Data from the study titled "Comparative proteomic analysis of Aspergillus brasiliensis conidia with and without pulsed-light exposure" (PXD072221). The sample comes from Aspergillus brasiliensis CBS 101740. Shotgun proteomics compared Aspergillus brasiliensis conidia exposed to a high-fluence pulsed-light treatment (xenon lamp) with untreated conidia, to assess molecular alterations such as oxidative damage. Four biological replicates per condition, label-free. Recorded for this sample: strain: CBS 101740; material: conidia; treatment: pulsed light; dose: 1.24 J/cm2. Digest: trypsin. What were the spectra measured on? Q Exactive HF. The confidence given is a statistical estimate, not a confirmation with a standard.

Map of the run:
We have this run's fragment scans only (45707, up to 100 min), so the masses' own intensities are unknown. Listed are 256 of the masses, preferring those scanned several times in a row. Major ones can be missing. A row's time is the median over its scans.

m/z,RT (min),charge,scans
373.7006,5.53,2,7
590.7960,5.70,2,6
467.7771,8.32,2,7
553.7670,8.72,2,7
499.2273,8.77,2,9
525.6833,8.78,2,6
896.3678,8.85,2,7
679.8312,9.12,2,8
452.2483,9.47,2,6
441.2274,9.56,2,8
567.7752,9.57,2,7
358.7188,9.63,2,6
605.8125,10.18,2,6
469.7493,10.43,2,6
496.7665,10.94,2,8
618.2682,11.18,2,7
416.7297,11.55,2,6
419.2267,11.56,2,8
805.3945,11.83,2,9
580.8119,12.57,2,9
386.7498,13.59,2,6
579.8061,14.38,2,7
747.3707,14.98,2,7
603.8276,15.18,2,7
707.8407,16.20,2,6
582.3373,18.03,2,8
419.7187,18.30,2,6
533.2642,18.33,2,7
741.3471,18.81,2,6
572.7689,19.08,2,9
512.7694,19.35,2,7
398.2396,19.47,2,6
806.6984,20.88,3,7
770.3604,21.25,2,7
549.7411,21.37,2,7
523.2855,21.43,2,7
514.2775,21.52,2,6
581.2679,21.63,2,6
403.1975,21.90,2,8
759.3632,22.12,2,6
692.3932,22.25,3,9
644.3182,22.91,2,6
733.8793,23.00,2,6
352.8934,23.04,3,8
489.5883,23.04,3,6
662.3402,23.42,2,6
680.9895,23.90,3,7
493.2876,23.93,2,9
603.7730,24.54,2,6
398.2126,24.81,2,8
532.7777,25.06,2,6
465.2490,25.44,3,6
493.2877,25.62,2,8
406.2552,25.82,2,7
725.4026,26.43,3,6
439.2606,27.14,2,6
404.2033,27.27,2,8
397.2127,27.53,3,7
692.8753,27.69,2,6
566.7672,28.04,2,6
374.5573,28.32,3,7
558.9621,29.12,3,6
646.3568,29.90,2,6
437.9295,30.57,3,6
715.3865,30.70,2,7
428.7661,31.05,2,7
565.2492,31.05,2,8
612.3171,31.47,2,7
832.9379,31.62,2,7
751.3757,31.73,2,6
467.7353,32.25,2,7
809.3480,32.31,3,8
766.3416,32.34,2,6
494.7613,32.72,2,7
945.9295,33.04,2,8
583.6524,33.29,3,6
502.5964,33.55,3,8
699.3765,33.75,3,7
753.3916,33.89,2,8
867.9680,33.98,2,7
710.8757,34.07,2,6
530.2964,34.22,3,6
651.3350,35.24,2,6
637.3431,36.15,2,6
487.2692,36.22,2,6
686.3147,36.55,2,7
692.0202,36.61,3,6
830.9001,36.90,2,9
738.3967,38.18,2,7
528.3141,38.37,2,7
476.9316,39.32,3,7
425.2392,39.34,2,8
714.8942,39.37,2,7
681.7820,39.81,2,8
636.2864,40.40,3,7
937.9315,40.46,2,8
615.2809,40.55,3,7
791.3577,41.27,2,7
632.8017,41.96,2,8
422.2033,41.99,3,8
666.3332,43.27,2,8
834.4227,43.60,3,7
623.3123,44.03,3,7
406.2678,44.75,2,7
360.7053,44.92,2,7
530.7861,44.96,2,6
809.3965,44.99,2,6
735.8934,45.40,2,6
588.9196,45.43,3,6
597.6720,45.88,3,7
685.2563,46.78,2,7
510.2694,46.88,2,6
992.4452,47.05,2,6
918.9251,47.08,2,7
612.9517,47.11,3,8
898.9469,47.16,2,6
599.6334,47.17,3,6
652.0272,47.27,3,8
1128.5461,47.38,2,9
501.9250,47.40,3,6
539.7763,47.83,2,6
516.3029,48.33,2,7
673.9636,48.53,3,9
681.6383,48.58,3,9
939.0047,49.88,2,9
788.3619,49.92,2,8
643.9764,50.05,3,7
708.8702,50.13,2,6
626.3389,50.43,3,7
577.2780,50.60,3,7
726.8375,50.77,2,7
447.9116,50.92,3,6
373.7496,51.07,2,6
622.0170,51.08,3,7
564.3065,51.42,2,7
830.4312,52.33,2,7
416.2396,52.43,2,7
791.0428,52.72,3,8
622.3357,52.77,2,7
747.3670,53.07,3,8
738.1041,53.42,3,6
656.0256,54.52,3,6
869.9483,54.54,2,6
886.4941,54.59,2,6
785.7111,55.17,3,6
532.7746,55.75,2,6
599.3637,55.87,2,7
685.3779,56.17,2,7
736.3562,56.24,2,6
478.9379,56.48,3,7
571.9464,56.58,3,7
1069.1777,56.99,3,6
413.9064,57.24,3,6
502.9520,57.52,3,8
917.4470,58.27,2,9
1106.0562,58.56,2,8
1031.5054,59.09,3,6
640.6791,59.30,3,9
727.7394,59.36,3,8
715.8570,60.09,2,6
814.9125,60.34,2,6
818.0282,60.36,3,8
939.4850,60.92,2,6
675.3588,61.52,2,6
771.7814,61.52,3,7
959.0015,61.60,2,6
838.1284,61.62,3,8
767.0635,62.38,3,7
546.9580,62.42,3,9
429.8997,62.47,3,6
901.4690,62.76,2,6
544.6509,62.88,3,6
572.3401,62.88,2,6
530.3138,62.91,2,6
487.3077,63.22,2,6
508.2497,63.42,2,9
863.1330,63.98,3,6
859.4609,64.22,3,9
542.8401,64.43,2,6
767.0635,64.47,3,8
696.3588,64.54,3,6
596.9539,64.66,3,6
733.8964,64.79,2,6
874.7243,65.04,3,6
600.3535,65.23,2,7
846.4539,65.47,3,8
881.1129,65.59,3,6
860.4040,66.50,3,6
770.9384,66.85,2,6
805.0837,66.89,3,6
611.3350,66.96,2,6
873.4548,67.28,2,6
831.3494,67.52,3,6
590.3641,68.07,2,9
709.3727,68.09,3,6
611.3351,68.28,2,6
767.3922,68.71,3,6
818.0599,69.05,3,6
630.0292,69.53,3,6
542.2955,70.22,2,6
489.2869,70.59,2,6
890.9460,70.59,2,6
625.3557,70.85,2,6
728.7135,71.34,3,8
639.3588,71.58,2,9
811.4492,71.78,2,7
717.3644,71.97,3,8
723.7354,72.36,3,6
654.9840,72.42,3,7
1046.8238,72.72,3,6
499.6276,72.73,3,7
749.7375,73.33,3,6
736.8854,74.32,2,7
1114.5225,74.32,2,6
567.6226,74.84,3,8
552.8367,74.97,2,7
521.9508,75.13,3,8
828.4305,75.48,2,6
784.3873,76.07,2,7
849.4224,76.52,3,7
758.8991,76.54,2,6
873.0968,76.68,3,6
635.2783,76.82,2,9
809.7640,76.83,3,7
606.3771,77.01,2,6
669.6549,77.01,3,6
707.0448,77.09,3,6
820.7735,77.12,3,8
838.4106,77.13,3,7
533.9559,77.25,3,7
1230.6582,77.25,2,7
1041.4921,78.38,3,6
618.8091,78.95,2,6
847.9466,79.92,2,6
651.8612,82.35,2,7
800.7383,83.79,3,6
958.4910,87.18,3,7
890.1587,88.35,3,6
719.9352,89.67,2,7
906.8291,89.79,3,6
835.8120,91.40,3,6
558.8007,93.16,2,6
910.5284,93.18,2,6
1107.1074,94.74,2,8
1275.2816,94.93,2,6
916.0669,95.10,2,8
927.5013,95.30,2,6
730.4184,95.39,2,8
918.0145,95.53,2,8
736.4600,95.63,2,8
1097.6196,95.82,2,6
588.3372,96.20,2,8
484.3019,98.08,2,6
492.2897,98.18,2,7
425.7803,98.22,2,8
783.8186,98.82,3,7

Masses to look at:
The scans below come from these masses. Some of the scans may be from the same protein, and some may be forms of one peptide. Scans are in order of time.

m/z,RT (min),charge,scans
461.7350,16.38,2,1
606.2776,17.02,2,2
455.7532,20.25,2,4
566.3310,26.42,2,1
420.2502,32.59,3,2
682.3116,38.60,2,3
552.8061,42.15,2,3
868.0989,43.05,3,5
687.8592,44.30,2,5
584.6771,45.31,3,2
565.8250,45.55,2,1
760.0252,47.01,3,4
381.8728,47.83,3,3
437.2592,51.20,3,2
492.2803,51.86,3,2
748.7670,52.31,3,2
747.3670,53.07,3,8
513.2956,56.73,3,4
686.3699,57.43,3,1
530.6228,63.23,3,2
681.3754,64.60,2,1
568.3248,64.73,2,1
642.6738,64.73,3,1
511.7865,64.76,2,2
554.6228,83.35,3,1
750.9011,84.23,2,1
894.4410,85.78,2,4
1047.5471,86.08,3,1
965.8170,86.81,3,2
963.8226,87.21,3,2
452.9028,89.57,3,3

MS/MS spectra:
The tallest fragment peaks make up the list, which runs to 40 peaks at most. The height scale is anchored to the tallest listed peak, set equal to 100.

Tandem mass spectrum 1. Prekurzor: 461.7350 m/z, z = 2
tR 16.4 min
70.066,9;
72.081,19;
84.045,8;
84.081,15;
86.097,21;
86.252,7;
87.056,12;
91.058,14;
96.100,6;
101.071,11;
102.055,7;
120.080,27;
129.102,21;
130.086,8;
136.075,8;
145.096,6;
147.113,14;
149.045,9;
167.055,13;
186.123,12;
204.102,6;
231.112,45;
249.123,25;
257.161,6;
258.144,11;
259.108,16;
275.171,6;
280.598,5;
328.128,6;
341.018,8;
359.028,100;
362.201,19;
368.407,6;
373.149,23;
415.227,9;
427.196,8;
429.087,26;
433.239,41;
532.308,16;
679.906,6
Ions assigned: 433.239 -> y4, 120.080 -> immonium F, 249.123 -> a2, 373.149 -> b3-H2O, 129.102 -> y1-H2O, 72.081 -> immonium V, 362.201 -> y3, 259.108 -> b2-H2O, 532.308 -> y5, 84.081 -> immonium K-NH3, 147.113 -> y1, 87.056 -> immonium N, 258.144 -> y2-NH3, 101.071 -> immonium Q, 415.227 -> y4-H2O, 84.045 -> immonium E-H2O, 130.086 -> y1-NH3, 102.055 -> a1, 257.161 -> y2-H2O, 275.171 -> y2
Peptide call: EFNVASQK
Confidence: 99%
Runners-up: none close
Protein: Mitochondrial thiamine pyrophosphate carrier 1 (ASPBRDRAFT_143710, A0A1L9UVA5)

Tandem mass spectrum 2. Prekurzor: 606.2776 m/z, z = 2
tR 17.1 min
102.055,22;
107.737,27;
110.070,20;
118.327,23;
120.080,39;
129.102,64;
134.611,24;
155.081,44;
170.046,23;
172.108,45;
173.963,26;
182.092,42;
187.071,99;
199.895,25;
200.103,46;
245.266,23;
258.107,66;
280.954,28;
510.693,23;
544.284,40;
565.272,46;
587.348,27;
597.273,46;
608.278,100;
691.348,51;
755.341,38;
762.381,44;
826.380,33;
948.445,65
Ions assigned: 608.278 -> y6, 258.107 -> int AGE, 691.348 -> y7-CH4SO, 597.273 -> parent-H2O++, 200.103 -> b2, 172.108 -> a2, 182.092 -> b2-H2O, 544.284 -> y6-CH4SO, 120.080 -> immonium F, 755.341 -> y7, 826.380 -> y8, 102.055 -> immonium E
Peptide call: QAGEAFGAAM(ox)SR
Confidence: 90%
Runners-up: none close
Protein: Mitochondrial thiamine pyrophosphate carrier 1 (ASPBRDRAFT_143710, A0A1L9UVA5)

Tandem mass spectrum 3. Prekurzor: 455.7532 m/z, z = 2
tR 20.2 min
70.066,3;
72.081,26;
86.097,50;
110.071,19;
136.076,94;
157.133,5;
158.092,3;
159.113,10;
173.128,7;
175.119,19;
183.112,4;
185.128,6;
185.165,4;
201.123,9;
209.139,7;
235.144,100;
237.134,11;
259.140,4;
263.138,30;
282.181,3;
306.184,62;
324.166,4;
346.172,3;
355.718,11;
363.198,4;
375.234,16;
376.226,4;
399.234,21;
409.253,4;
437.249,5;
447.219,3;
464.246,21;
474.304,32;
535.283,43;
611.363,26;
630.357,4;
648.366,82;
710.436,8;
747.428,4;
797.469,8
Ions assigned: 235.144 -> a2, 136.076 -> immonium Y, 648.366 -> y6, 86.097 -> immonium L/I, 535.283 -> y5, 263.138 -> b2, 72.081 -> immonium V, 464.246 -> y4, 175.119 -> y1, 185.128 -> int IA, 157.133 -> int IA-CO, 363.198 -> y3, 630.357 -> y6-H2O, 259.140 -> y2-NH3, 747.428 -> y7, 376.226 -> b3, 158.092 -> y1-NH3, 447.219 -> y4-NH3, 346.172 -> y3-NH3
Peptide call: YVIATSTR
Confidence: 99%
Runners-up: none close
Protein: 60S ribosomal protein L6 (ASPBRDRAFT_64478, A0A1L9UQ94)

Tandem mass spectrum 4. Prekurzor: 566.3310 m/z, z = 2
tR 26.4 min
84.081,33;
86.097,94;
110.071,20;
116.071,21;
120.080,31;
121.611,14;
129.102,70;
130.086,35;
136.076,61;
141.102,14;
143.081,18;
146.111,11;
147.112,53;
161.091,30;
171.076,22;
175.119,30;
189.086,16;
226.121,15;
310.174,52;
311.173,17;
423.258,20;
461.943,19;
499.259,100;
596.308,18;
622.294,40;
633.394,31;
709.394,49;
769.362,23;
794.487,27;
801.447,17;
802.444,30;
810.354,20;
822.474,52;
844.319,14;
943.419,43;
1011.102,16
Ions assigned: 499.259 -> b4, 86.097 -> immonium L/I, 129.102 -> y1-H2O, 136.076 -> immonium Y, 147.112 -> y1, 822.474 -> b7, 310.174 -> y2, 709.394 -> b6, 130.086 -> y1-NH3, 84.081 -> immonium K-NH3, 633.394 -> y5, 794.487 -> a7, 423.258 -> y3, 596.308 -> b5
Peptide call: RQVDPLLYK
Confidence: 99%
Runners-up: none close
Protein: Mitochondrial thiamine pyrophosphate carrier 1 (ASPBRDRAFT_143710, A0A1L9UVA5)

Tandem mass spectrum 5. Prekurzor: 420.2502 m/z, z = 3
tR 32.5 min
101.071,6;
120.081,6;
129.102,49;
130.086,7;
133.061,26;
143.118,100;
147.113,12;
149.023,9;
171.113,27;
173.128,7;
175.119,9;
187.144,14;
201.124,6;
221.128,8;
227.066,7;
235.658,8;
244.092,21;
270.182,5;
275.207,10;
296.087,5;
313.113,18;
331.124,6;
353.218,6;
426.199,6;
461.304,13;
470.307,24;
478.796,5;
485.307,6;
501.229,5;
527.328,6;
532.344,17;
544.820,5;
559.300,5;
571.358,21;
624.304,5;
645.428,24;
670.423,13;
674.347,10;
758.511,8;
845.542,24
Ions assigned: 143.118 -> a2, 129.102 -> y1-H2O, 171.113 -> b2, 645.428 -> y6, 845.542 -> y8, 244.092 -> int DQ, 313.113 -> int DQS-H2O, 532.344 -> y5, 461.304 -> y4, 147.113 -> y1, 275.207 -> y2, 758.511 -> y7, 173.128 -> int SI-CO, 130.086 -> y1-NH3, 201.124 -> int SI, 101.071 -> immonium Q, 331.124 -> int DQS, 544.820 -> y10++, 478.796 -> y9-NH3++, 501.229 -> b5
Peptide call: AVDQSILASVKK
Confidence: 99%
Runners-up: none close
Protein: 60S ribosomal protein L6 (ASPBRDRAFT_64478, A0A1L9UQ94)

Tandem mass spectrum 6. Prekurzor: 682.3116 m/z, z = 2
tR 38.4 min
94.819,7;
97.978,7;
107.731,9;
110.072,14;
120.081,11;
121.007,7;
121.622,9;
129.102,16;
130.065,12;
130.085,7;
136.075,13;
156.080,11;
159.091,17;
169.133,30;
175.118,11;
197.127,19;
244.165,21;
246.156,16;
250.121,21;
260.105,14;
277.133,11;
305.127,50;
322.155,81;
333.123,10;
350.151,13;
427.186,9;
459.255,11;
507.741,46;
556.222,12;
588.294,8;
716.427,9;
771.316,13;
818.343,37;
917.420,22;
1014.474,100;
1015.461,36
Ions assigned: 1014.474 -> y9, 322.155 -> a2, 507.741 -> y9++, 818.343 -> y7, 169.133 -> int PV-CO, 917.420 -> y8, 244.165 -> y2, 197.127 -> int PV, 159.091 -> immonium W, 129.102 -> y1-H2O, 350.151 -> b2, 136.075 -> immonium Y, 556.222 -> int PVDDE, 459.255 -> y4, 588.294 -> y5, 130.085 -> y1-NH3
Peptide call: WYPVDDESQPK
Confidence: 99%
Runners-up: none close
Protein: 60S ribosomal protein L6 (ASPBRDRAFT_64478, A0A1L9UQ94)

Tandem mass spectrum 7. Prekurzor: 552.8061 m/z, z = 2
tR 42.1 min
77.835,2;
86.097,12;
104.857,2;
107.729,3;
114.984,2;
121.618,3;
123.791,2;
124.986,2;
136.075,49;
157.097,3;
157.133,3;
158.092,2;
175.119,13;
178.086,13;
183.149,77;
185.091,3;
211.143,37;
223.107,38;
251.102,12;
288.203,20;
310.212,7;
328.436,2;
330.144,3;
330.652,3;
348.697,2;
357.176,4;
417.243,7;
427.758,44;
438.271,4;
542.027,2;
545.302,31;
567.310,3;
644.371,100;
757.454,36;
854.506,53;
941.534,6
Ions assigned: 644.371 -> y5, 183.149 -> int PI-CO, 854.506 -> y7, 136.075 -> immonium Y, 427.758 -> y7++, 223.107 -> a2, 211.143 -> int PI, 757.454 -> y6, 545.302 -> y4, 288.203 -> y2, 175.119 -> y1, 251.102 -> b2, 86.097 -> immonium L/I, 310.212 -> int PIV, 417.243 -> y3, 941.534 -> y8, 357.176 -> int VQE, 438.271 -> int PIVQ, 330.144 -> b3-H2O, 567.310 -> int PIVQE, 185.091 -> int SP, 157.097 -> int SP-CO, 158.092 -> y1-NH3
Peptide call: YSPIVQELR
Confidence: 99%
Runners-up: none close
Protein: Phosphatidylserine decarboxylase (ASPBRDRAFT_49221, A0A1L9U396)

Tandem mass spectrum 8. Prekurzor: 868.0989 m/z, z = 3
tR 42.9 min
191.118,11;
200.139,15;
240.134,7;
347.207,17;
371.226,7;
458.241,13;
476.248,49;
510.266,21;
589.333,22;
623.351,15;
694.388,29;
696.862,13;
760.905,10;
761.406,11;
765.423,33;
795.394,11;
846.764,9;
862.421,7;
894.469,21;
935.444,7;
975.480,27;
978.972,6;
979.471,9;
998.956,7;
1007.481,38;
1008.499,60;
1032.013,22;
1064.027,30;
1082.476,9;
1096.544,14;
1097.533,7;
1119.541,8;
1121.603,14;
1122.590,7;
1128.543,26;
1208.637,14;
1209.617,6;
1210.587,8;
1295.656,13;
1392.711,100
Ions assigned: 1392.711 -> y13, 1008.499 -> y9, 476.248 -> b4, 1007.481 -> y19++, 765.423 -> y7, 1064.027 -> y20++, 694.388 -> y6, 975.480 -> y19-CH4SO++, 1128.543 -> y21++, 589.333 -> b5, 510.266 -> y4, 894.469 -> y8, 347.207 -> b3, 623.351 -> y5, 200.139 -> int AK, 1208.637 -> y11, 1096.544 -> y21-CH4SO++, 1121.603 -> y10, 1295.656 -> y12, 696.862 -> y13++, 458.241 -> b4-H2O, 795.394 -> y22+++, 191.118 -> a2, 761.406 -> y14++ M+1, 760.905 -> y14++, 846.764 -> parent-CH4SO+++, 1082.476 -> b10, 979.471 -> y18++ M+1, 1119.541 -> y21-H2O++, 1210.587 -> b11, 862.421 -> parent-NH3+++, 998.956 -> y19-NH3++, 371.226 -> int KEI, 1097.533 -> b21++, 935.444 -> y17++, 978.972 -> y18++
Peptide call: FAKEIGSSM(ox)DKPSSINEAAITSFR
Confidence: 99%
Runners-up: none close
Protein: Phosphatidylserine decarboxylase (ASPBRDRAFT_49221, A0A1L9U396)

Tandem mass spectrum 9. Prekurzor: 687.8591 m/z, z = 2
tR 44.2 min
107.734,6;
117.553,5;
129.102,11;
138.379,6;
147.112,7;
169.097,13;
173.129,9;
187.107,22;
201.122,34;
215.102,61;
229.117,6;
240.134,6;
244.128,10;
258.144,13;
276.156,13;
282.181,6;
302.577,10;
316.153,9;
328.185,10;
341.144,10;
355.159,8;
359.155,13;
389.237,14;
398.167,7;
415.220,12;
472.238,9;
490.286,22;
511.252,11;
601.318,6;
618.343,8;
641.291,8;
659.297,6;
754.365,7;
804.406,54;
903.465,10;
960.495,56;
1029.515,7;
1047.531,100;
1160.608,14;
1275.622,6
Ions assigned: 1047.531 -> y10, 215.102 -> b2, 960.495 -> y9, 804.406 -> y7, 201.122 -> int IS, 187.107 -> a2, 490.286 -> y4, 389.237 -> y3, 1160.608 -> y11, 276.156 -> y2, 359.155 -> int SGVD, 258.144 -> y2-H2O, 415.220 -> b4, 129.102 -> y1-H2O, 903.465 -> y8, 244.128 -> int SGV, 328.185 -> b3, 472.238 -> b5, 173.129 -> int IS-CO, 618.343 -> y5, 147.112 -> y1, 1029.515 -> y10-H2O, 229.117 -> int DI, 601.318 -> y5-NH3, 1275.622 -> y12
Peptide call: VDISGVDAQTIEK
Confidence: 99%
Runners-up: none close
Protein: 60S ribosomal protein L6 (ASPBRDRAFT_64478, A0A1L9UQ94)

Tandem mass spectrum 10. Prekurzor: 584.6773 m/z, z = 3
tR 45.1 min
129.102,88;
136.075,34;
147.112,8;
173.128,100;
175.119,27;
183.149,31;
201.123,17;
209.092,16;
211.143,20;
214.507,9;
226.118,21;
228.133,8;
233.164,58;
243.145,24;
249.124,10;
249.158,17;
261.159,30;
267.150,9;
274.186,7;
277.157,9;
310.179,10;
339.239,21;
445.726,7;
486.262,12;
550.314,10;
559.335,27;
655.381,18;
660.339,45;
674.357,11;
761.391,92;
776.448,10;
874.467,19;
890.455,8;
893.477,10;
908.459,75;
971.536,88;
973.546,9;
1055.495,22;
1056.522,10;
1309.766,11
Ions assigned: 173.128 -> a2, 761.391 -> y6, 971.536 -> y8, 183.149 -> int PL-CO, 559.335 -> y4, 175.119 -> y1, 243.145 -> int NK, 339.239 -> int KPL, 211.143 -> int PL, 874.467 -> y7, 655.381 -> y11++, 201.123 -> b2, 486.262 -> y8++, 1309.766 -> y11, 674.357 -> y5, 550.314 -> y9++, 776.448 -> y13++, 228.133 -> int IN, 274.186 -> y2
Peptide call: SINKPLKPLSDWVVR
Confidence: 99%
Runners-up: none close
Protein: Phosphatidylserine decarboxylase (ASPBRDRAFT_49221, A0A1L9U396)

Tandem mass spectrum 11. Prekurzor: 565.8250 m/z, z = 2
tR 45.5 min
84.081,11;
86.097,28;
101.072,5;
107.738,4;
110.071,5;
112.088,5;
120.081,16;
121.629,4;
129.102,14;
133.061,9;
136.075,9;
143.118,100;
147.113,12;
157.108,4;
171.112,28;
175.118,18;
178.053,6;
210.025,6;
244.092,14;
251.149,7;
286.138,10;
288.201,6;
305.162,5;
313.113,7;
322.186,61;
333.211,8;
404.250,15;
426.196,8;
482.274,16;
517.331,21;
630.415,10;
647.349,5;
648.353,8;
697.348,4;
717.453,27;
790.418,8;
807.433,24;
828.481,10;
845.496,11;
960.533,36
Against scan 5, this peptide measures about 128.09 Da lighter. Shared peaks include scan 5's b2 and y1. Shifted by that mass: that scan's y4 to 333.211 (y3 here), y5 to 404.250 (y4 here), y6 to 517.331 (y5 here), y7 to 630.415 (y6 here), y8 to 717.453 (y7 here).
Ions assigned: 143.118 -> a2, 960.533 -> y9, 171.112 -> b2, 86.097 -> immonium L/I, 717.453 -> y7, 517.331 -> y5, 404.250 -> y4, 129.102 -> y1-H2O, 244.092 -> int DQ, 147.113 -> y1, 84.081 -> immonium K-NH3, 845.496 -> y8, 828.481 -> y8-NH3, 286.138 -> b3, 630.415 -> y6, 333.211 -> y3, 101.072 -> immonium Q
Peptide call: AVDQSILASVK
Confidence: 99%
Runners-up: none close
Protein: 60S ribosomal protein L6 (ASPBRDRAFT_64478, A0A1L9UQ94)

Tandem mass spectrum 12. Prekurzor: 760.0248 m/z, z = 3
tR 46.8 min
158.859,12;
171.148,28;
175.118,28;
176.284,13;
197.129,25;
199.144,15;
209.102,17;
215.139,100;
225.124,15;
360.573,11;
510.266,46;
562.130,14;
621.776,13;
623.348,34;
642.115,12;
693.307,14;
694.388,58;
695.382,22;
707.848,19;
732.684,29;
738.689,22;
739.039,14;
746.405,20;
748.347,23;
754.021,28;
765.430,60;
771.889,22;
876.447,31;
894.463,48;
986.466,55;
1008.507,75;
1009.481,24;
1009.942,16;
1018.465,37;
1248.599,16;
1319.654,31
Ions assigned: no assignments
Peptide call: no reliable match

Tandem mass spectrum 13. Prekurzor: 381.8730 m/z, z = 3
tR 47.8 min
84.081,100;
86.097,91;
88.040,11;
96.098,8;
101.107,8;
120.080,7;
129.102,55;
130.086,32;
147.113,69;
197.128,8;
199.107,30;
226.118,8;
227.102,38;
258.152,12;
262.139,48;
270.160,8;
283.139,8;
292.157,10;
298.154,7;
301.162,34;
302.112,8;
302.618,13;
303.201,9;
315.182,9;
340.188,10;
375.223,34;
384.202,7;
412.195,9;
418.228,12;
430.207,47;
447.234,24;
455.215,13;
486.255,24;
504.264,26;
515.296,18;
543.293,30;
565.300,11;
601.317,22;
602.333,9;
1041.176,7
Ions assigned: 84.081 -> immonium K-NH3, 86.097 -> immonium L/I, 147.113 -> y1, 129.102 -> y1-H2O, 262.139 -> y2, 430.207 -> b3, 227.102 -> int PE, 375.223 -> y3, 301.162 -> y5++, 130.086 -> y1-NH3, 543.293 -> b4, 199.107 -> int PE-CO, 504.264 -> y4, 486.255 -> y4-H2O, 601.317 -> y5, 515.296 -> a4, 455.215 -> int DIPE, 88.040 -> immonium D, 340.188 -> int IPE, 292.157 -> y5-H2O++, 412.195 -> b3-H2O, 315.182 -> b2, 101.107 -> a1, 302.112 -> int WD, 298.154 -> b2-NH3
Peptide call: KWDIPELDK
Confidence: 99%
Runners-up: none close
Protein: Phosphatidylserine decarboxylase (ASPBRDRAFT_49221, A0A1L9U396)

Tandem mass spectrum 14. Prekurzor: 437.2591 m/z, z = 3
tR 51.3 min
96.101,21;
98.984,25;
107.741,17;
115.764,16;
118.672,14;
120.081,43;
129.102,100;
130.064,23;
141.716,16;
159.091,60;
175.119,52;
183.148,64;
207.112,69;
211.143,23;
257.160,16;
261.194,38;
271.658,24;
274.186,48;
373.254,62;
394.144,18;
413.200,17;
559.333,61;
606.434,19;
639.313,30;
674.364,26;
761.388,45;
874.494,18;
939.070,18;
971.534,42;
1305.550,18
Relative to scan 10, the neutral mass is about 442.25 Da lighter. The peaks in common include scan 10's y1, y2, y4, y5, y6 and y8.
Ions assigned: 183.148 -> a2, 373.254 -> y3, 559.333 -> y4, 159.091 -> immonium W, 175.119 -> y1, 274.186 -> y2, 761.388 -> y6, 971.534 -> y8, 674.364 -> y5, 271.658 -> y4-NH3++, 211.143 -> b2, 413.200 -> int PLSD, 257.160 -> y2-NH3
Peptide call: PLKPLSDWVVR
Confidence: 99%
Runners-up: none close
Protein: Phosphatidylserine decarboxylase (ASPBRDRAFT_49221, A0A1L9U396)

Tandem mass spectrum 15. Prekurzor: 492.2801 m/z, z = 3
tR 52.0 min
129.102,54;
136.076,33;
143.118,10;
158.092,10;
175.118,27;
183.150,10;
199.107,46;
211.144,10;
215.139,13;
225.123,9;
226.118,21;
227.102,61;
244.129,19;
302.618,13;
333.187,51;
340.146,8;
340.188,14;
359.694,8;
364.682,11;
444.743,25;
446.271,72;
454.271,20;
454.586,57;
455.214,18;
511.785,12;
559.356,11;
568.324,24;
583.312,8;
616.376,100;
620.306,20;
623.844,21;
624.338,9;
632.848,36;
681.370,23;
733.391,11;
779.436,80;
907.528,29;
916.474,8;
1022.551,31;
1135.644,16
Ions assigned: 616.376 -> y6, 779.436 -> y7, 446.271 -> y4, 227.102 -> int PE, 454.586 -> y12+++, 333.187 -> y3, 199.107 -> int PE-CO, 632.848 -> y11++, 136.076 -> immonium Y, 1022.551 -> y9, 907.528 -> y8, 175.118 -> y1, 568.324 -> y10++, 681.370 -> y12++, 623.844 -> y11-H2O++, 454.271 -> y8++, 244.129 -> int DK, 455.214 -> int PELD, 1135.644 -> y10, 340.188 -> b3, 511.785 -> y9++, 559.356 -> y5, 158.092 -> y1-NH3, 183.150 -> a2, 211.144 -> b2, 624.338 -> y11-NH3++, 916.474 -> b8
Peptide call: IPELDKYGIISAR
Confidence: 99%
Runners-up: none close
Protein: Phosphatidylserine decarboxylase (ASPBRDRAFT_49221, A0A1L9U396)

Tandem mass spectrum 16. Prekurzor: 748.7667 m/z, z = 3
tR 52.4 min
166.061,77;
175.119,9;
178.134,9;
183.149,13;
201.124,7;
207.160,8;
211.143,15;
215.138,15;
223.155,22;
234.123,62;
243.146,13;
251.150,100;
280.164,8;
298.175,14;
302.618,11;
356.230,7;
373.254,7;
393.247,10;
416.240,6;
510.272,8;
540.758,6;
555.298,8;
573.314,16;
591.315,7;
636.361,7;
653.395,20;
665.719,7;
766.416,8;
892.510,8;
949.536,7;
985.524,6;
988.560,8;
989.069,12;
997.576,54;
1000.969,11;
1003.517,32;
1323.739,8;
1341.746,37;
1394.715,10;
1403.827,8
Ions assigned: 251.150 -> b2, 997.576 -> y17++, 1341.746 -> y11, 1003.517 -> y8, 223.155 -> a2, 653.395 -> int PLSINK, 573.314 -> y4-H2O, 211.143 -> int PL, 298.175 -> int PLS, 243.146 -> int NK, 183.149 -> int PL-CO, 989.069 -> y17-NH3++, 175.119 -> y1, 280.164 -> int PLS-H2O, 892.510 -> y15++, 988.560 -> y17-H2O++, 1323.739 -> y11-H2O, 356.230 -> y3-NH3, 201.124 -> int LS, 591.315 -> y4, 373.254 -> y3, 985.524 -> y8-H2O
Peptide call: IHPLSINKPLKPLSDW(diox)VVR
Confidence: 40%
Runners-up: none close
Protein: Phosphatidylserine decarboxylase (ASPBRDRAFT_49221, A0A1L9U396), if the peptide is right

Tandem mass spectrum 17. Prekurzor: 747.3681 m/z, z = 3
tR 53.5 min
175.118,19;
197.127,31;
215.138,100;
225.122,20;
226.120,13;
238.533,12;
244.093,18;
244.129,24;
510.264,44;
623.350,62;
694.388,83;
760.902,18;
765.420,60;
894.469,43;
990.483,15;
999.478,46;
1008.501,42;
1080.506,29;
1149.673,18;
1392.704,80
Against scan 8, the neutral mass is about 362.19 Da lighter. Shared peaks include that scan's y4, y5, y6, y7, y8, y9, y13 and y14++.
Ions assigned: 215.138 -> a2, 694.388 -> y6, 1392.704 -> y13, 623.350 -> y5, 765.420 -> y7, 999.478 -> y19++, 510.264 -> y4, 894.469 -> y8, 1008.501 -> y9, 244.129 -> int DK, 225.122 -> b2-H2O, 175.118 -> y1, 760.902 -> y14++, 244.093 -> int NE
Peptide call: EIGSSMDKPSSINEAAITSFR
Confidence: 99%
Runners-up: none close
Protein: Phosphatidylserine decarboxylase (ASPBRDRAFT_49221, A0A1L9U396)

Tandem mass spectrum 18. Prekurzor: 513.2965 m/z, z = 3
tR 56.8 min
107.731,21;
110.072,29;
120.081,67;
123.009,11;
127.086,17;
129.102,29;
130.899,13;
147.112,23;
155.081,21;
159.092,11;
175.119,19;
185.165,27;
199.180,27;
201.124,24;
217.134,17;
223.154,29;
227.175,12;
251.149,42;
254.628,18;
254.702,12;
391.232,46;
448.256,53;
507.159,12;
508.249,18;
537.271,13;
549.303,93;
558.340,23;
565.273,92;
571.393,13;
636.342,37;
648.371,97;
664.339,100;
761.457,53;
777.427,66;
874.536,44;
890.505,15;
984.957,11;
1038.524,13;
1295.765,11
Ions assigned: 664.339 -> b6, 648.371 -> y6, 549.303 -> y5, 565.273 -> b5, 120.081 -> immonium F, 777.427 -> b7, 761.457 -> y7, 448.256 -> y4, 391.232 -> y3, 874.536 -> y8, 251.149 -> b2, 636.342 -> a6, 129.102 -> y1-H2O, 110.072 -> immonium H, 223.154 -> a2, 199.180 -> int LL-CO, 201.124 -> int VT, 147.112 -> y1, 155.081 -> int GP, 508.249 -> b4, 254.628 -> b4++, 127.086 -> int GP-CO, 890.505 -> b8, 227.175 -> int LL
Peptide call: HLEQGVLLVTGPFK
Confidence: 99%
Runners-up: none close
Protein: 60S ribosomal protein L6 (ASPBRDRAFT_64478, A0A1L9UQ94)

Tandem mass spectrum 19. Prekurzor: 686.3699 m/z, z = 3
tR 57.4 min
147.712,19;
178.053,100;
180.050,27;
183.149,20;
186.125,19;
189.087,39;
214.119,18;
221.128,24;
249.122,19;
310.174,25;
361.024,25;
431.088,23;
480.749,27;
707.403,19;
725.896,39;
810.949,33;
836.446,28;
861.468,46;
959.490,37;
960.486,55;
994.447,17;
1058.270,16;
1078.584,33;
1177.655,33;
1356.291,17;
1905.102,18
Ions assigned: 861.468 -> y17++, 725.896 -> y14++, 189.087 -> b2, 1177.655 -> y11, 810.949 -> y16++, 1078.584 -> y10, 836.446 -> y8, 310.174 -> y2, 707.403 -> y7
Peptide call: STFTGISSVVNKEGVAGLYK
Confidence: 90%
Runners-up: none close
Protein: Mitochondrial thiamine pyrophosphate carrier 1 (ASPBRDRAFT_143710, A0A1L9UVA5)

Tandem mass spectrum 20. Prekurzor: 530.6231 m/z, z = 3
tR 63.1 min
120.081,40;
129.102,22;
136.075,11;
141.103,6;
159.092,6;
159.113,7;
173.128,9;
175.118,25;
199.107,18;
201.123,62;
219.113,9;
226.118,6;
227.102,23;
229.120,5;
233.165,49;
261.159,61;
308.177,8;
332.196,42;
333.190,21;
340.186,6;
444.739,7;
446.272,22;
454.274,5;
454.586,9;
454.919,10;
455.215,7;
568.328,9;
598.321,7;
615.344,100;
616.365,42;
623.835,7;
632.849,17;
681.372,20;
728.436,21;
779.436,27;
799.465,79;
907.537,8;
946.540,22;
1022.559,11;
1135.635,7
Relative to scan 15, the neutral mass is about 115.03 Da heavier. Shared peaks include that scan's y8, y8++, y9, y10, y10++, y11++, y12++ and y12+++. Moved by the same mass: scan 15's b3 to 455.215 (b4 here).
Ions assigned: 201.123 -> a2, 779.436 -> y7, 175.118 -> y1, 446.272 -> y4, 333.190 -> y3, 681.372 -> y12++, 632.849 -> y11++, 136.075 -> immonium Y, 1022.559 -> y9, 454.919 -> y12+++ M+1, 568.328 -> y10++, 454.586 -> y12+++, 907.537 -> y8, 455.215 -> b4, 623.835 -> y11-H2O++, 1135.635 -> y10, 340.186 -> int IPE, 229.120 -> b2, 454.274 -> y8++
Peptide call: DIPELDKYGIISAR
Confidence: 99%
Runners-up: none close
Protein: Phosphatidylserine decarboxylase (ASPBRDRAFT_49221, A0A1L9U396)

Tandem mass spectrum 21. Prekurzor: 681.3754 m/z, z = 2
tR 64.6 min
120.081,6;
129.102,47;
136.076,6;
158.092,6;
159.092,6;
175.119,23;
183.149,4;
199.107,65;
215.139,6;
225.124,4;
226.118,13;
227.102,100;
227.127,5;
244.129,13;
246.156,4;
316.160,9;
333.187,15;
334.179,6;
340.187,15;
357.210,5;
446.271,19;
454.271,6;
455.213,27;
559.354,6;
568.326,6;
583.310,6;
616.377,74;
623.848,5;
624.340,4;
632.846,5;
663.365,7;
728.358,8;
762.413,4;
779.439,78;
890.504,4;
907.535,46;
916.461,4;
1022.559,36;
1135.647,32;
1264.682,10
Relative to scan 15, this peptide measures about 113.08 Da lighter. Shared peaks include scan 15's y6, y7, y8, y8++, y9, y10, y10++ and y11++. Moved by the same mass: that scan's b3 to 227.102 (b2 here).
Ions assigned: 227.102 -> b2, 779.439 -> y7, 616.377 -> y6, 199.107 -> a2, 907.535 -> y8, 1022.559 -> y9, 1135.647 -> y10, 455.213 -> b4, 175.119 -> y1, 446.271 -> y4, 333.187 -> y3, 340.187 -> b3, 244.129 -> int DK, 1264.682 -> y11, 316.160 -> y3-NH3, 728.358 -> b6-H2O, 454.271 -> y8++, 568.326 -> y10++, 583.310 -> b5, 136.076 -> immonium Y, 559.354 -> y5, 158.092 -> y1-NH3, 357.210 -> int LDK, 623.848 -> y11-H2O++, 632.846 -> y11++, 246.156 -> y2, 890.504 -> y8-NH3, 762.413 -> y7-NH3, 624.340 -> y11-NH3++
Peptide call: PELDKYGIISAR
Confidence: 99%
Runners-up: none close
Protein: Phosphatidylserine decarboxylase (ASPBRDRAFT_49221, A0A1L9U396)

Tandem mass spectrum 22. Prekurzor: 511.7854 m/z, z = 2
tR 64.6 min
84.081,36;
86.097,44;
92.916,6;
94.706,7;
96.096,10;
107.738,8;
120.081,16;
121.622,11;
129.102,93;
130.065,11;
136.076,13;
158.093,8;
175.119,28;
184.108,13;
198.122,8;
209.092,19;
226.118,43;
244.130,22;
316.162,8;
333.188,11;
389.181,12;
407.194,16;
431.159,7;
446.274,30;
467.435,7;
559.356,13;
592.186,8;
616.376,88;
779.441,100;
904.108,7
Against scan 21, this peptide measures about 339.18 Da lighter. Shared peaks include scan 21's y1, y3, y4, y5, y6 and y7. Moved by the same mass: scan 21's b5 to 244.130 (b2 here).
Ions assigned: 779.441 -> y7, 616.376 -> y6, 86.097 -> immonium L/I, 226.118 -> b2-H2O, 84.081 -> immonium K-NH3, 446.274 -> y4, 175.119 -> y1, 244.130 -> b2, 407.194 -> b3, 136.076 -> immonium Y, 559.356 -> y5, 389.181 -> b3-H2O, 333.188 -> y3, 316.162 -> y3-NH3, 158.093 -> y1-NH3
Peptide call: DKYGIISAR
Confidence: 99%
Runners-up: none close
Protein: Phosphatidylserine decarboxylase (ASPBRDRAFT_49221, A0A1L9U396)

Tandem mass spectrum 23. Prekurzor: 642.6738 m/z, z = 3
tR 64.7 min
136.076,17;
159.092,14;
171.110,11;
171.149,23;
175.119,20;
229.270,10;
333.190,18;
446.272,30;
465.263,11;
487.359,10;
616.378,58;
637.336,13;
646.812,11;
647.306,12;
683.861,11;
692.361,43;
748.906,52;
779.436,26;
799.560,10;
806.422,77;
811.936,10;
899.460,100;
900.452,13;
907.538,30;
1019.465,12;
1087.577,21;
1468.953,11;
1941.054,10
Relative to scan 20, the neutral mass is about 336.15 Da heavier. Recurring here: that scan's y1, y3, y4, y7 and y8.
Ions assigned: 899.460 -> y15++, 806.422 -> y14++, 616.378 -> y6, 748.906 -> y13++, 692.361 -> y12++, 446.272 -> y4, 907.538 -> y8, 779.436 -> y7, 175.119 -> y1, 333.190 -> y3, 136.076 -> immonium Y, 159.092 -> immonium W, 647.306 -> b10-NH3++, 646.812 -> b10-H2O++, 683.861 -> y12-NH3++
Peptide call: KWDIPELDKYGIISAR + a sodium ion in place of a proton (+21.982 Da) (site open)
Confidence: 90%
Runners-up: none close
Protein: Phosphatidylserine decarboxylase (ASPBRDRAFT_49221, A0A1L9U396)

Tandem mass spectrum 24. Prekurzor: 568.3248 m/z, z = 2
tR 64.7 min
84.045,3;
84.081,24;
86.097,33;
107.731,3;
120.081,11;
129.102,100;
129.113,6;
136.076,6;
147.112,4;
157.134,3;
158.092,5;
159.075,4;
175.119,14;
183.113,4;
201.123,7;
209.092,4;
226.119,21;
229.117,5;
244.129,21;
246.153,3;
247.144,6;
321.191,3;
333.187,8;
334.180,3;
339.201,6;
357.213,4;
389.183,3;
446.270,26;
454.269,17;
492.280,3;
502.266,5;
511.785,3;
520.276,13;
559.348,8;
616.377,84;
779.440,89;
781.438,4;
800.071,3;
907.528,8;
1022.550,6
Against scan 22, this peptide measures about 113.08 Da heavier. The peaks in common include scan 22's y1, y3, y4, y5, y6 and y7. Shifted by that mass: that scan's b2 to 357.213 (b3 here), b3 to 520.276 (b4 here).
Ions assigned: 779.440 -> y7, 616.377 -> y6, 86.097 -> immonium L/I, 446.270 -> y4, 84.081 -> immonium K-NH3, 244.129 -> int DK, 454.269 -> y8++, 175.119 -> y1, 520.276 -> b4, 333.187 -> y3, 907.528 -> y8, 559.348 -> y5, 201.123 -> a2, 129.113 -> immonium R, 339.201 -> b3-H2O, 136.076 -> immonium Y, 1022.550 -> y9, 229.117 -> b2, 158.092 -> y1-NH3, 502.266 -> b4-H2O, 159.075 -> int SA, 357.213 -> b3, 492.280 -> a4, 511.785 -> y9++, 246.153 -> y2
Peptide call: LDKYGIISAR
Confidence: 99%
Runners-up: none close
Protein: Phosphatidylserine decarboxylase (ASPBRDRAFT_49221, A0A1L9U396)

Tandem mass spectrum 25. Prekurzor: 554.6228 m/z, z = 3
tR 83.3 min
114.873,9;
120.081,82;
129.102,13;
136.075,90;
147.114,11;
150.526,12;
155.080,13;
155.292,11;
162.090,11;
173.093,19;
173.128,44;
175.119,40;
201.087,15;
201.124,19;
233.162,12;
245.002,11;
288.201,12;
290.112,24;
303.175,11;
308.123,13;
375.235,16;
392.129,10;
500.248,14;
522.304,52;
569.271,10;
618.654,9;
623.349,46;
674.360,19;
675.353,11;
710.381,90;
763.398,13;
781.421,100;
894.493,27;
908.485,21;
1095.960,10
Ions assigned: 781.421 -> y7, 710.381 -> y6, 136.075 -> immonium Y, 120.081 -> immonium F, 522.304 -> y4, 623.349 -> y5, 173.128 -> int SL-CO, 175.119 -> y1, 290.112 -> int GSY-H2O, 201.124 -> int SL, 173.093 -> a2, 375.235 -> y3, 201.087 -> b2, 500.248 -> b5-H2O, 308.123 -> int GSY, 288.201 -> y2, 303.175 -> y5-H2O++
Peptide call: EAFLGSYLASTFSLR
Confidence: 99%
Runners-up: none close
Protein: 60S ribosomal protein L6 (ASPBRDRAFT_64478, A0A1L9UQ94)

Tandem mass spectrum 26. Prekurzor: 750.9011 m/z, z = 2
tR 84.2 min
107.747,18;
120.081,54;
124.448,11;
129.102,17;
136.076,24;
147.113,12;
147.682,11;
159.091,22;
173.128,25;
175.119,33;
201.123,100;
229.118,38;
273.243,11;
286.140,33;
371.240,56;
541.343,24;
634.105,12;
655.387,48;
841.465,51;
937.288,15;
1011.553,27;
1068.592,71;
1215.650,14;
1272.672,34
Ions assigned: 201.123 -> a2, 1068.592 -> y10, 371.240 -> y3, 120.081 -> immonium F, 841.465 -> y7, 655.387 -> y6, 229.118 -> b2, 1272.672 -> y12, 175.119 -> y1, 286.140 -> b3, 541.343 -> y5, 159.091 -> immonium W, 1215.650 -> y11
Peptide call: DIGFGGLWNGLPVR
Confidence: 99%
Runners-up: none close
Protein: Mitochondrial thiamine pyrophosphate carrier 1 (ASPBRDRAFT_143710, A0A1L9UVA5)

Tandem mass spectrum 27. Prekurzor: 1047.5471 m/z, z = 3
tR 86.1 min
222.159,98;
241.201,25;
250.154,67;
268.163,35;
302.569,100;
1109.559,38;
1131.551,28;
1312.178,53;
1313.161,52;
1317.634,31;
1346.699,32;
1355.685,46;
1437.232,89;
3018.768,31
Ions assigned: 1437.232 -> y24++, 250.154 -> b2-H2O, 1312.178 -> y22++, 1355.685 -> y23++, 268.163 -> b2, 1346.699 -> y23-H2O++, 1317.634 -> y11, 1131.551 -> y10
Peptide call: (ac)-PKYSPIVQELRDELLWEVDDLDQAVK
Confidence: 60%
Runners-up: none close
Protein: Phosphatidylserine decarboxylase (ASPBRDRAFT_49221, A0A1L9U396), if the peptide is right

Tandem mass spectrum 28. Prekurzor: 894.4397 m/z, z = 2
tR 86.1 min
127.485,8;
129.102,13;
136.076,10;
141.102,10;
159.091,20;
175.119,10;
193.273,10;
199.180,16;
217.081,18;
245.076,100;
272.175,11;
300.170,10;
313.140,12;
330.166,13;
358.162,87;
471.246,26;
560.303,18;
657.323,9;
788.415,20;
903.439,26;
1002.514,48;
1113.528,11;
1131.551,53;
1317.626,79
Ions assigned: 245.076 -> b2, 358.162 -> b3, 1317.626 -> y11, 1131.551 -> y10, 1002.514 -> y9, 471.246 -> b4, 903.439 -> y8, 159.091 -> immonium W, 788.415 -> y7, 217.081 -> a2, 560.303 -> y5, 330.166 -> a3, 129.102 -> y1-H2O, 1113.528 -> y10-H2O, 272.175 -> int LW-CO, 300.170 -> int LW, 657.323 -> b5
Peptide call: DELLWEVDDLDQAVK
Confidence: 99%
Runners-up: none close
Protein: Phosphatidylserine decarboxylase (ASPBRDRAFT_49221, A0A1L9U396)

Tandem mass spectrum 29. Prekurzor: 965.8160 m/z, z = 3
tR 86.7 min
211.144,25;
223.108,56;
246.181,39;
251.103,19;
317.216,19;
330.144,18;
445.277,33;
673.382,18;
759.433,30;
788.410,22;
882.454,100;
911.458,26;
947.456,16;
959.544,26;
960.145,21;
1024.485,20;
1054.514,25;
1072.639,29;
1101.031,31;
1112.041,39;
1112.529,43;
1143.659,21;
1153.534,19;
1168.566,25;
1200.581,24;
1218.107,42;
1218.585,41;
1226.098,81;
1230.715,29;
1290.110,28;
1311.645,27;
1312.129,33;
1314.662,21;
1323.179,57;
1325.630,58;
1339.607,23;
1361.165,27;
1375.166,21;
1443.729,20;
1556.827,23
Ions assigned: 882.454 -> y22+++, 1226.098 -> b20++, 1325.630 -> b22++, 1323.179 -> y22++, 223.108 -> a2, 1218.107 -> y20++, 246.181 -> y2, 1112.041 -> b18++, 445.277 -> y4, 1290.110 -> b21++, 911.458 -> y23+++, 1168.566 -> b19++, 1054.514 -> b17++, 211.144 -> int PI, 1556.827 -> b13, 1339.607 -> y11, 788.410 -> y7, 960.145 -> parent-NH3+++, 1375.166 -> b23++, 1314.662 -> y22-NH3++, 1443.729 -> b12, 251.103 -> b2, 317.216 -> y3, 1153.534 -> y10, 673.382 -> y6, 330.144 -> b3-H2O, 947.456 -> b15++
Peptide call: YSPIVQELRDELLWEVDDLDQAVK with a sodium ion in place of a proton (+21.982 Da) (unlocalised)
Confidence: 90%
Runners-up: none close
Protein: Phosphatidylserine decarboxylase (ASPBRDRAFT_49221, A0A1L9U396)

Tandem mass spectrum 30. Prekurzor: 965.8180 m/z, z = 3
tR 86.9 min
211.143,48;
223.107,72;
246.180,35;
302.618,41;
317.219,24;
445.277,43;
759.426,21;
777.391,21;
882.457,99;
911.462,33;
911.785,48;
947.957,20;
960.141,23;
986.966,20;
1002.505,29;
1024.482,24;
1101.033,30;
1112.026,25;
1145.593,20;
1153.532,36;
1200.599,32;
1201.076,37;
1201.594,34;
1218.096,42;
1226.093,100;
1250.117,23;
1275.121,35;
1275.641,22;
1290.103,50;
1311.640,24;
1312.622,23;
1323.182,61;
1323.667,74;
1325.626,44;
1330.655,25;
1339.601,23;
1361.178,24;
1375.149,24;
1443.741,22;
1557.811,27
The same precursor as scan 29 and at about the same time. Recurring here: scan 29's y2, y3, y4, y10, y11, y20++, y22++ and y23+++.
Ions assigned: 1226.093 -> b20++, 223.107 -> a2, 1323.182 -> y22++, 1290.103 -> b21++, 211.143 -> int PI, 1325.626 -> b22++, 445.277 -> y4, 1218.096 -> y20++, 1153.532 -> y10, 246.180 -> y2, 1201.594 -> b10, 911.462 -> y23+++, 1002.505 -> y9, 1112.026 -> b18++, 1330.655 -> b11, 317.219 -> y3, 1375.149 -> b23++, 960.141 -> parent-NH3+++, 1339.601 -> y11, 1312.622 -> b11-H2O, 1443.741 -> b12
Peptide call: YSPIVQELRDELLWEVDDLDQAVK + a sodium ion in place of a proton (+21.982 Da) (site open)
Confidence: 90%
Runners-up: none close
Protein: Phosphatidylserine decarboxylase (ASPBRDRAFT_49221, A0A1L9U396)

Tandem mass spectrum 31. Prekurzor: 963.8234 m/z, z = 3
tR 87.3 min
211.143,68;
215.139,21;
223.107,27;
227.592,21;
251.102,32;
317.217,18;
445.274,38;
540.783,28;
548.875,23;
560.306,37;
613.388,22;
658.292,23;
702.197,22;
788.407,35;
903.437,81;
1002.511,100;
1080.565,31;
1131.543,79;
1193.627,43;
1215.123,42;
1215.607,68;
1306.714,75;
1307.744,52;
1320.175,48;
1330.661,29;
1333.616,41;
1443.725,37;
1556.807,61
Compared with scan 29, the neutral mass is about 5.98 Da lighter. Recurring here: scan 29's b2, b12, b13, y3, y4 and y7. Shifted by that mass, divided by the ion's charge: that scan's y11 to 1333.616, y20++ to 1215.123, y22++ to 1320.175.
Ions assigned: 1002.511 -> y9, 903.437 -> y8, 1131.543 -> y10, 211.143 -> int PI, 1556.807 -> b13, 1320.175 -> y22++, 1215.123 -> y20++, 1333.616 -> y11, 445.274 -> y4, 1443.725 -> b12, 560.306 -> b5, 788.407 -> y7, 251.102 -> b2, 1330.661 -> b11, 223.107 -> a2, 317.217 -> y3
Peptide call: YSPIVQELRDELLW(ox)EVDDLDQAVK
Confidence: 90%
Runners-up: none close
Protein: Phosphatidylserine decarboxylase (ASPBRDRAFT_49221, A0A1L9U396)

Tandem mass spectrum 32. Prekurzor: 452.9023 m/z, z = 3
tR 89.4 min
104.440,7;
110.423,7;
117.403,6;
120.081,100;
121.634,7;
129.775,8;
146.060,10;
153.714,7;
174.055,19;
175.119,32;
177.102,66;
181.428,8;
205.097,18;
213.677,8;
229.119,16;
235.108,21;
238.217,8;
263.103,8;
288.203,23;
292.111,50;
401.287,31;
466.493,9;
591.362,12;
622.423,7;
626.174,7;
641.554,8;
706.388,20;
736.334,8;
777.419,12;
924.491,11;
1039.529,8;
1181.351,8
Ions assigned: 120.081 -> immonium F, 177.102 -> a2, 175.119 -> y1, 401.287 -> y3, 288.203 -> y2, 235.108 -> int DF-CO, 706.388 -> y5, 205.097 -> b2, 229.119 -> int LD, 591.362 -> y4, 777.419 -> y6, 924.491 -> y7, 1039.529 -> y8, 263.103 -> int DF
Peptide call: GFLDFADW(kyn)LIR
Confidence: 90%
Runners-up: none close
Protein: Phosphatidylserine decarboxylase (ASPBRDRAFT_49221, A0A1L9U396)

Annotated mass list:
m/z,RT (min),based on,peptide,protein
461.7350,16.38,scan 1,EFNVASQK,Mitochondrial thiamine pyrophosphate carrier 1 (A0A1L9UVA5)
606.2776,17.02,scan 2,QAGEAFGAAM(ox)SR,Mitochondrial thiamine pyrophosphate carrier 1 (A0A1L9UVA5)
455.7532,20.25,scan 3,YVIATSTR,60S ribosomal protein L6 (A0A1L9UQ94)
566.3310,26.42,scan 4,RQVDPLLYK,Mitochondrial thiamine pyrophosphate carrier 1 (A0A1L9UVA5)
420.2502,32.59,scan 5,AVDQSILASVKK,60S ribosomal protein L6 (A0A1L9UQ94)
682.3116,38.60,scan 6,WYPVDDESQPK,60S ribosomal protein L6 (A0A1L9UQ94)
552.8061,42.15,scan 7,YSPIVQELR,Phosphatidylserine decarboxylase (A0A1L9U396)
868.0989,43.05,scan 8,FAKEIGSSM(ox)DKPSSINEAAITSFR,Phosphatidylserine decarboxylase (A0A1L9U396)
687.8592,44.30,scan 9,VDISGVDAQTIEK,60S ribosomal protein L6 (A0A1L9UQ94)
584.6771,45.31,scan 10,SINKPLKPLSDWVVR,Phosphatidylserine decarboxylase (A0A1L9U396)
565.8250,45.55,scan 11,AVDQSILASVK,60S ribosomal protein L6 (A0A1L9UQ94)
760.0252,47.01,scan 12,unassigned,-
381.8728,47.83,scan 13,KWDIPELDK,Phosphatidylserine decarboxylase (A0A1L9U396)
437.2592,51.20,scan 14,PLKPLSDWVVR,Phosphatidylserine decarboxylase (A0A1L9U396)
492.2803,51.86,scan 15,IPELDKYGIISAR,Phosphatidylserine decarboxylase (A0A1L9U396)
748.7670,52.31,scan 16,IHPLSINKPLKPLSDW(diox)VVR (only a guess),"Phosphatidylserine decarboxylase (A0A1L9U396), if the peptide is right"
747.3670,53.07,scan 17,EIGSSMDKPSSINEAAITSFR,Phosphatidylserine decarboxylase (A0A1L9U396)
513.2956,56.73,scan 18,HLEQGVLLVTGPFK,60S ribosomal protein L6 (A0A1L9UQ94)
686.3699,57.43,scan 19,STFTGISSVVNKEGVAGLYK,Mitochondrial thiamine pyrophosphate carrier 1 (A0A1L9UVA5)
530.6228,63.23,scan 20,DIPELDKYGIISAR,Phosphatidylserine decarboxylase (A0A1L9U396)
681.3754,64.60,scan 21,PELDKYGIISAR,Phosphatidylserine decarboxylase (A0A1L9U396)
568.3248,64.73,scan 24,LDKYGIISAR,Phosphatidylserine decarboxylase (A0A1L9U396)
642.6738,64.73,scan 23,"KWDIPELDKYGIISAR plus a sodium ion in place of a proton (+21.982 Da), site not determined",Phosphatidylserine decarboxylase (A0A1L9U396)
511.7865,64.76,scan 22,DKYGIISAR,Phosphatidylserine decarboxylase (A0A1L9U396)
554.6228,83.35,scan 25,EAFLGSYLASTFSLR,60S ribosomal protein L6 (A0A1L9UQ94)
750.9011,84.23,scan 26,DIGFGGLWNGLPVR,Mitochondrial thiamine pyrophosphate carrier 1 (A0A1L9UVA5)
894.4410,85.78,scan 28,DELLWEVDDLDQAVK,Phosphatidylserine decarboxylase (A0A1L9U396)
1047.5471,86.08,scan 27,(ac)-PKYSPIVQELRDELLWEVDDLDQAVK (uncertain),"Phosphatidylserine decarboxylase (A0A1L9U396), if the peptide is right"
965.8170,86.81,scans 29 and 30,"YSPIVQELRDELLWEVDDLDQAVK, carrying a sodium ion in place of a proton (+21.982 Da) at an undetermined site",Phosphatidylserine decarboxylase (A0A1L9U396)
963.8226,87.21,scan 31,YSPIVQELRDELLW(ox)EVDDLDQAVK,Phosphatidylserine decarboxylase (A0A1L9U396)
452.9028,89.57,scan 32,GFLDFADW(kyn)LIR,Phosphatidylserine decarboxylase (A0A1L9U396)

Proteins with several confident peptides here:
- Scans 1, 2, 4, 19 and 26: 5 peptides of Mitochondrial thiamine pyrophosphate carrier 1 (ASPBRDRAFT_143710, A0A1L9UVA5). These scans cover residues 61-68, 112-120, 219-238, 315-326 and 330-343 of its 378 residues.
- Scans 3, 5, 6, 9, 11, 18 and 25: 7 peptides of 60S ribosomal protein L6 (ASPBRDRAFT_64478, A0A1L9UQ94). These scans cover residues 29-39, 77-90, 103-123 and 166-192 of its 202 residues.
- Scans 7, 8, 10, 13, 14, 15, 17, 20, 21, 22, 23, 24, 28, 29, 30, 31 and 32: 15 peptides of Phosphatidylserine decarboxylase (ASPBRDRAFT_49221, A0A1L9U396). These scans cover residues 4-27, 31-57 and 97-135 of its 437 residues. Scans 16 and 27 may belong here too.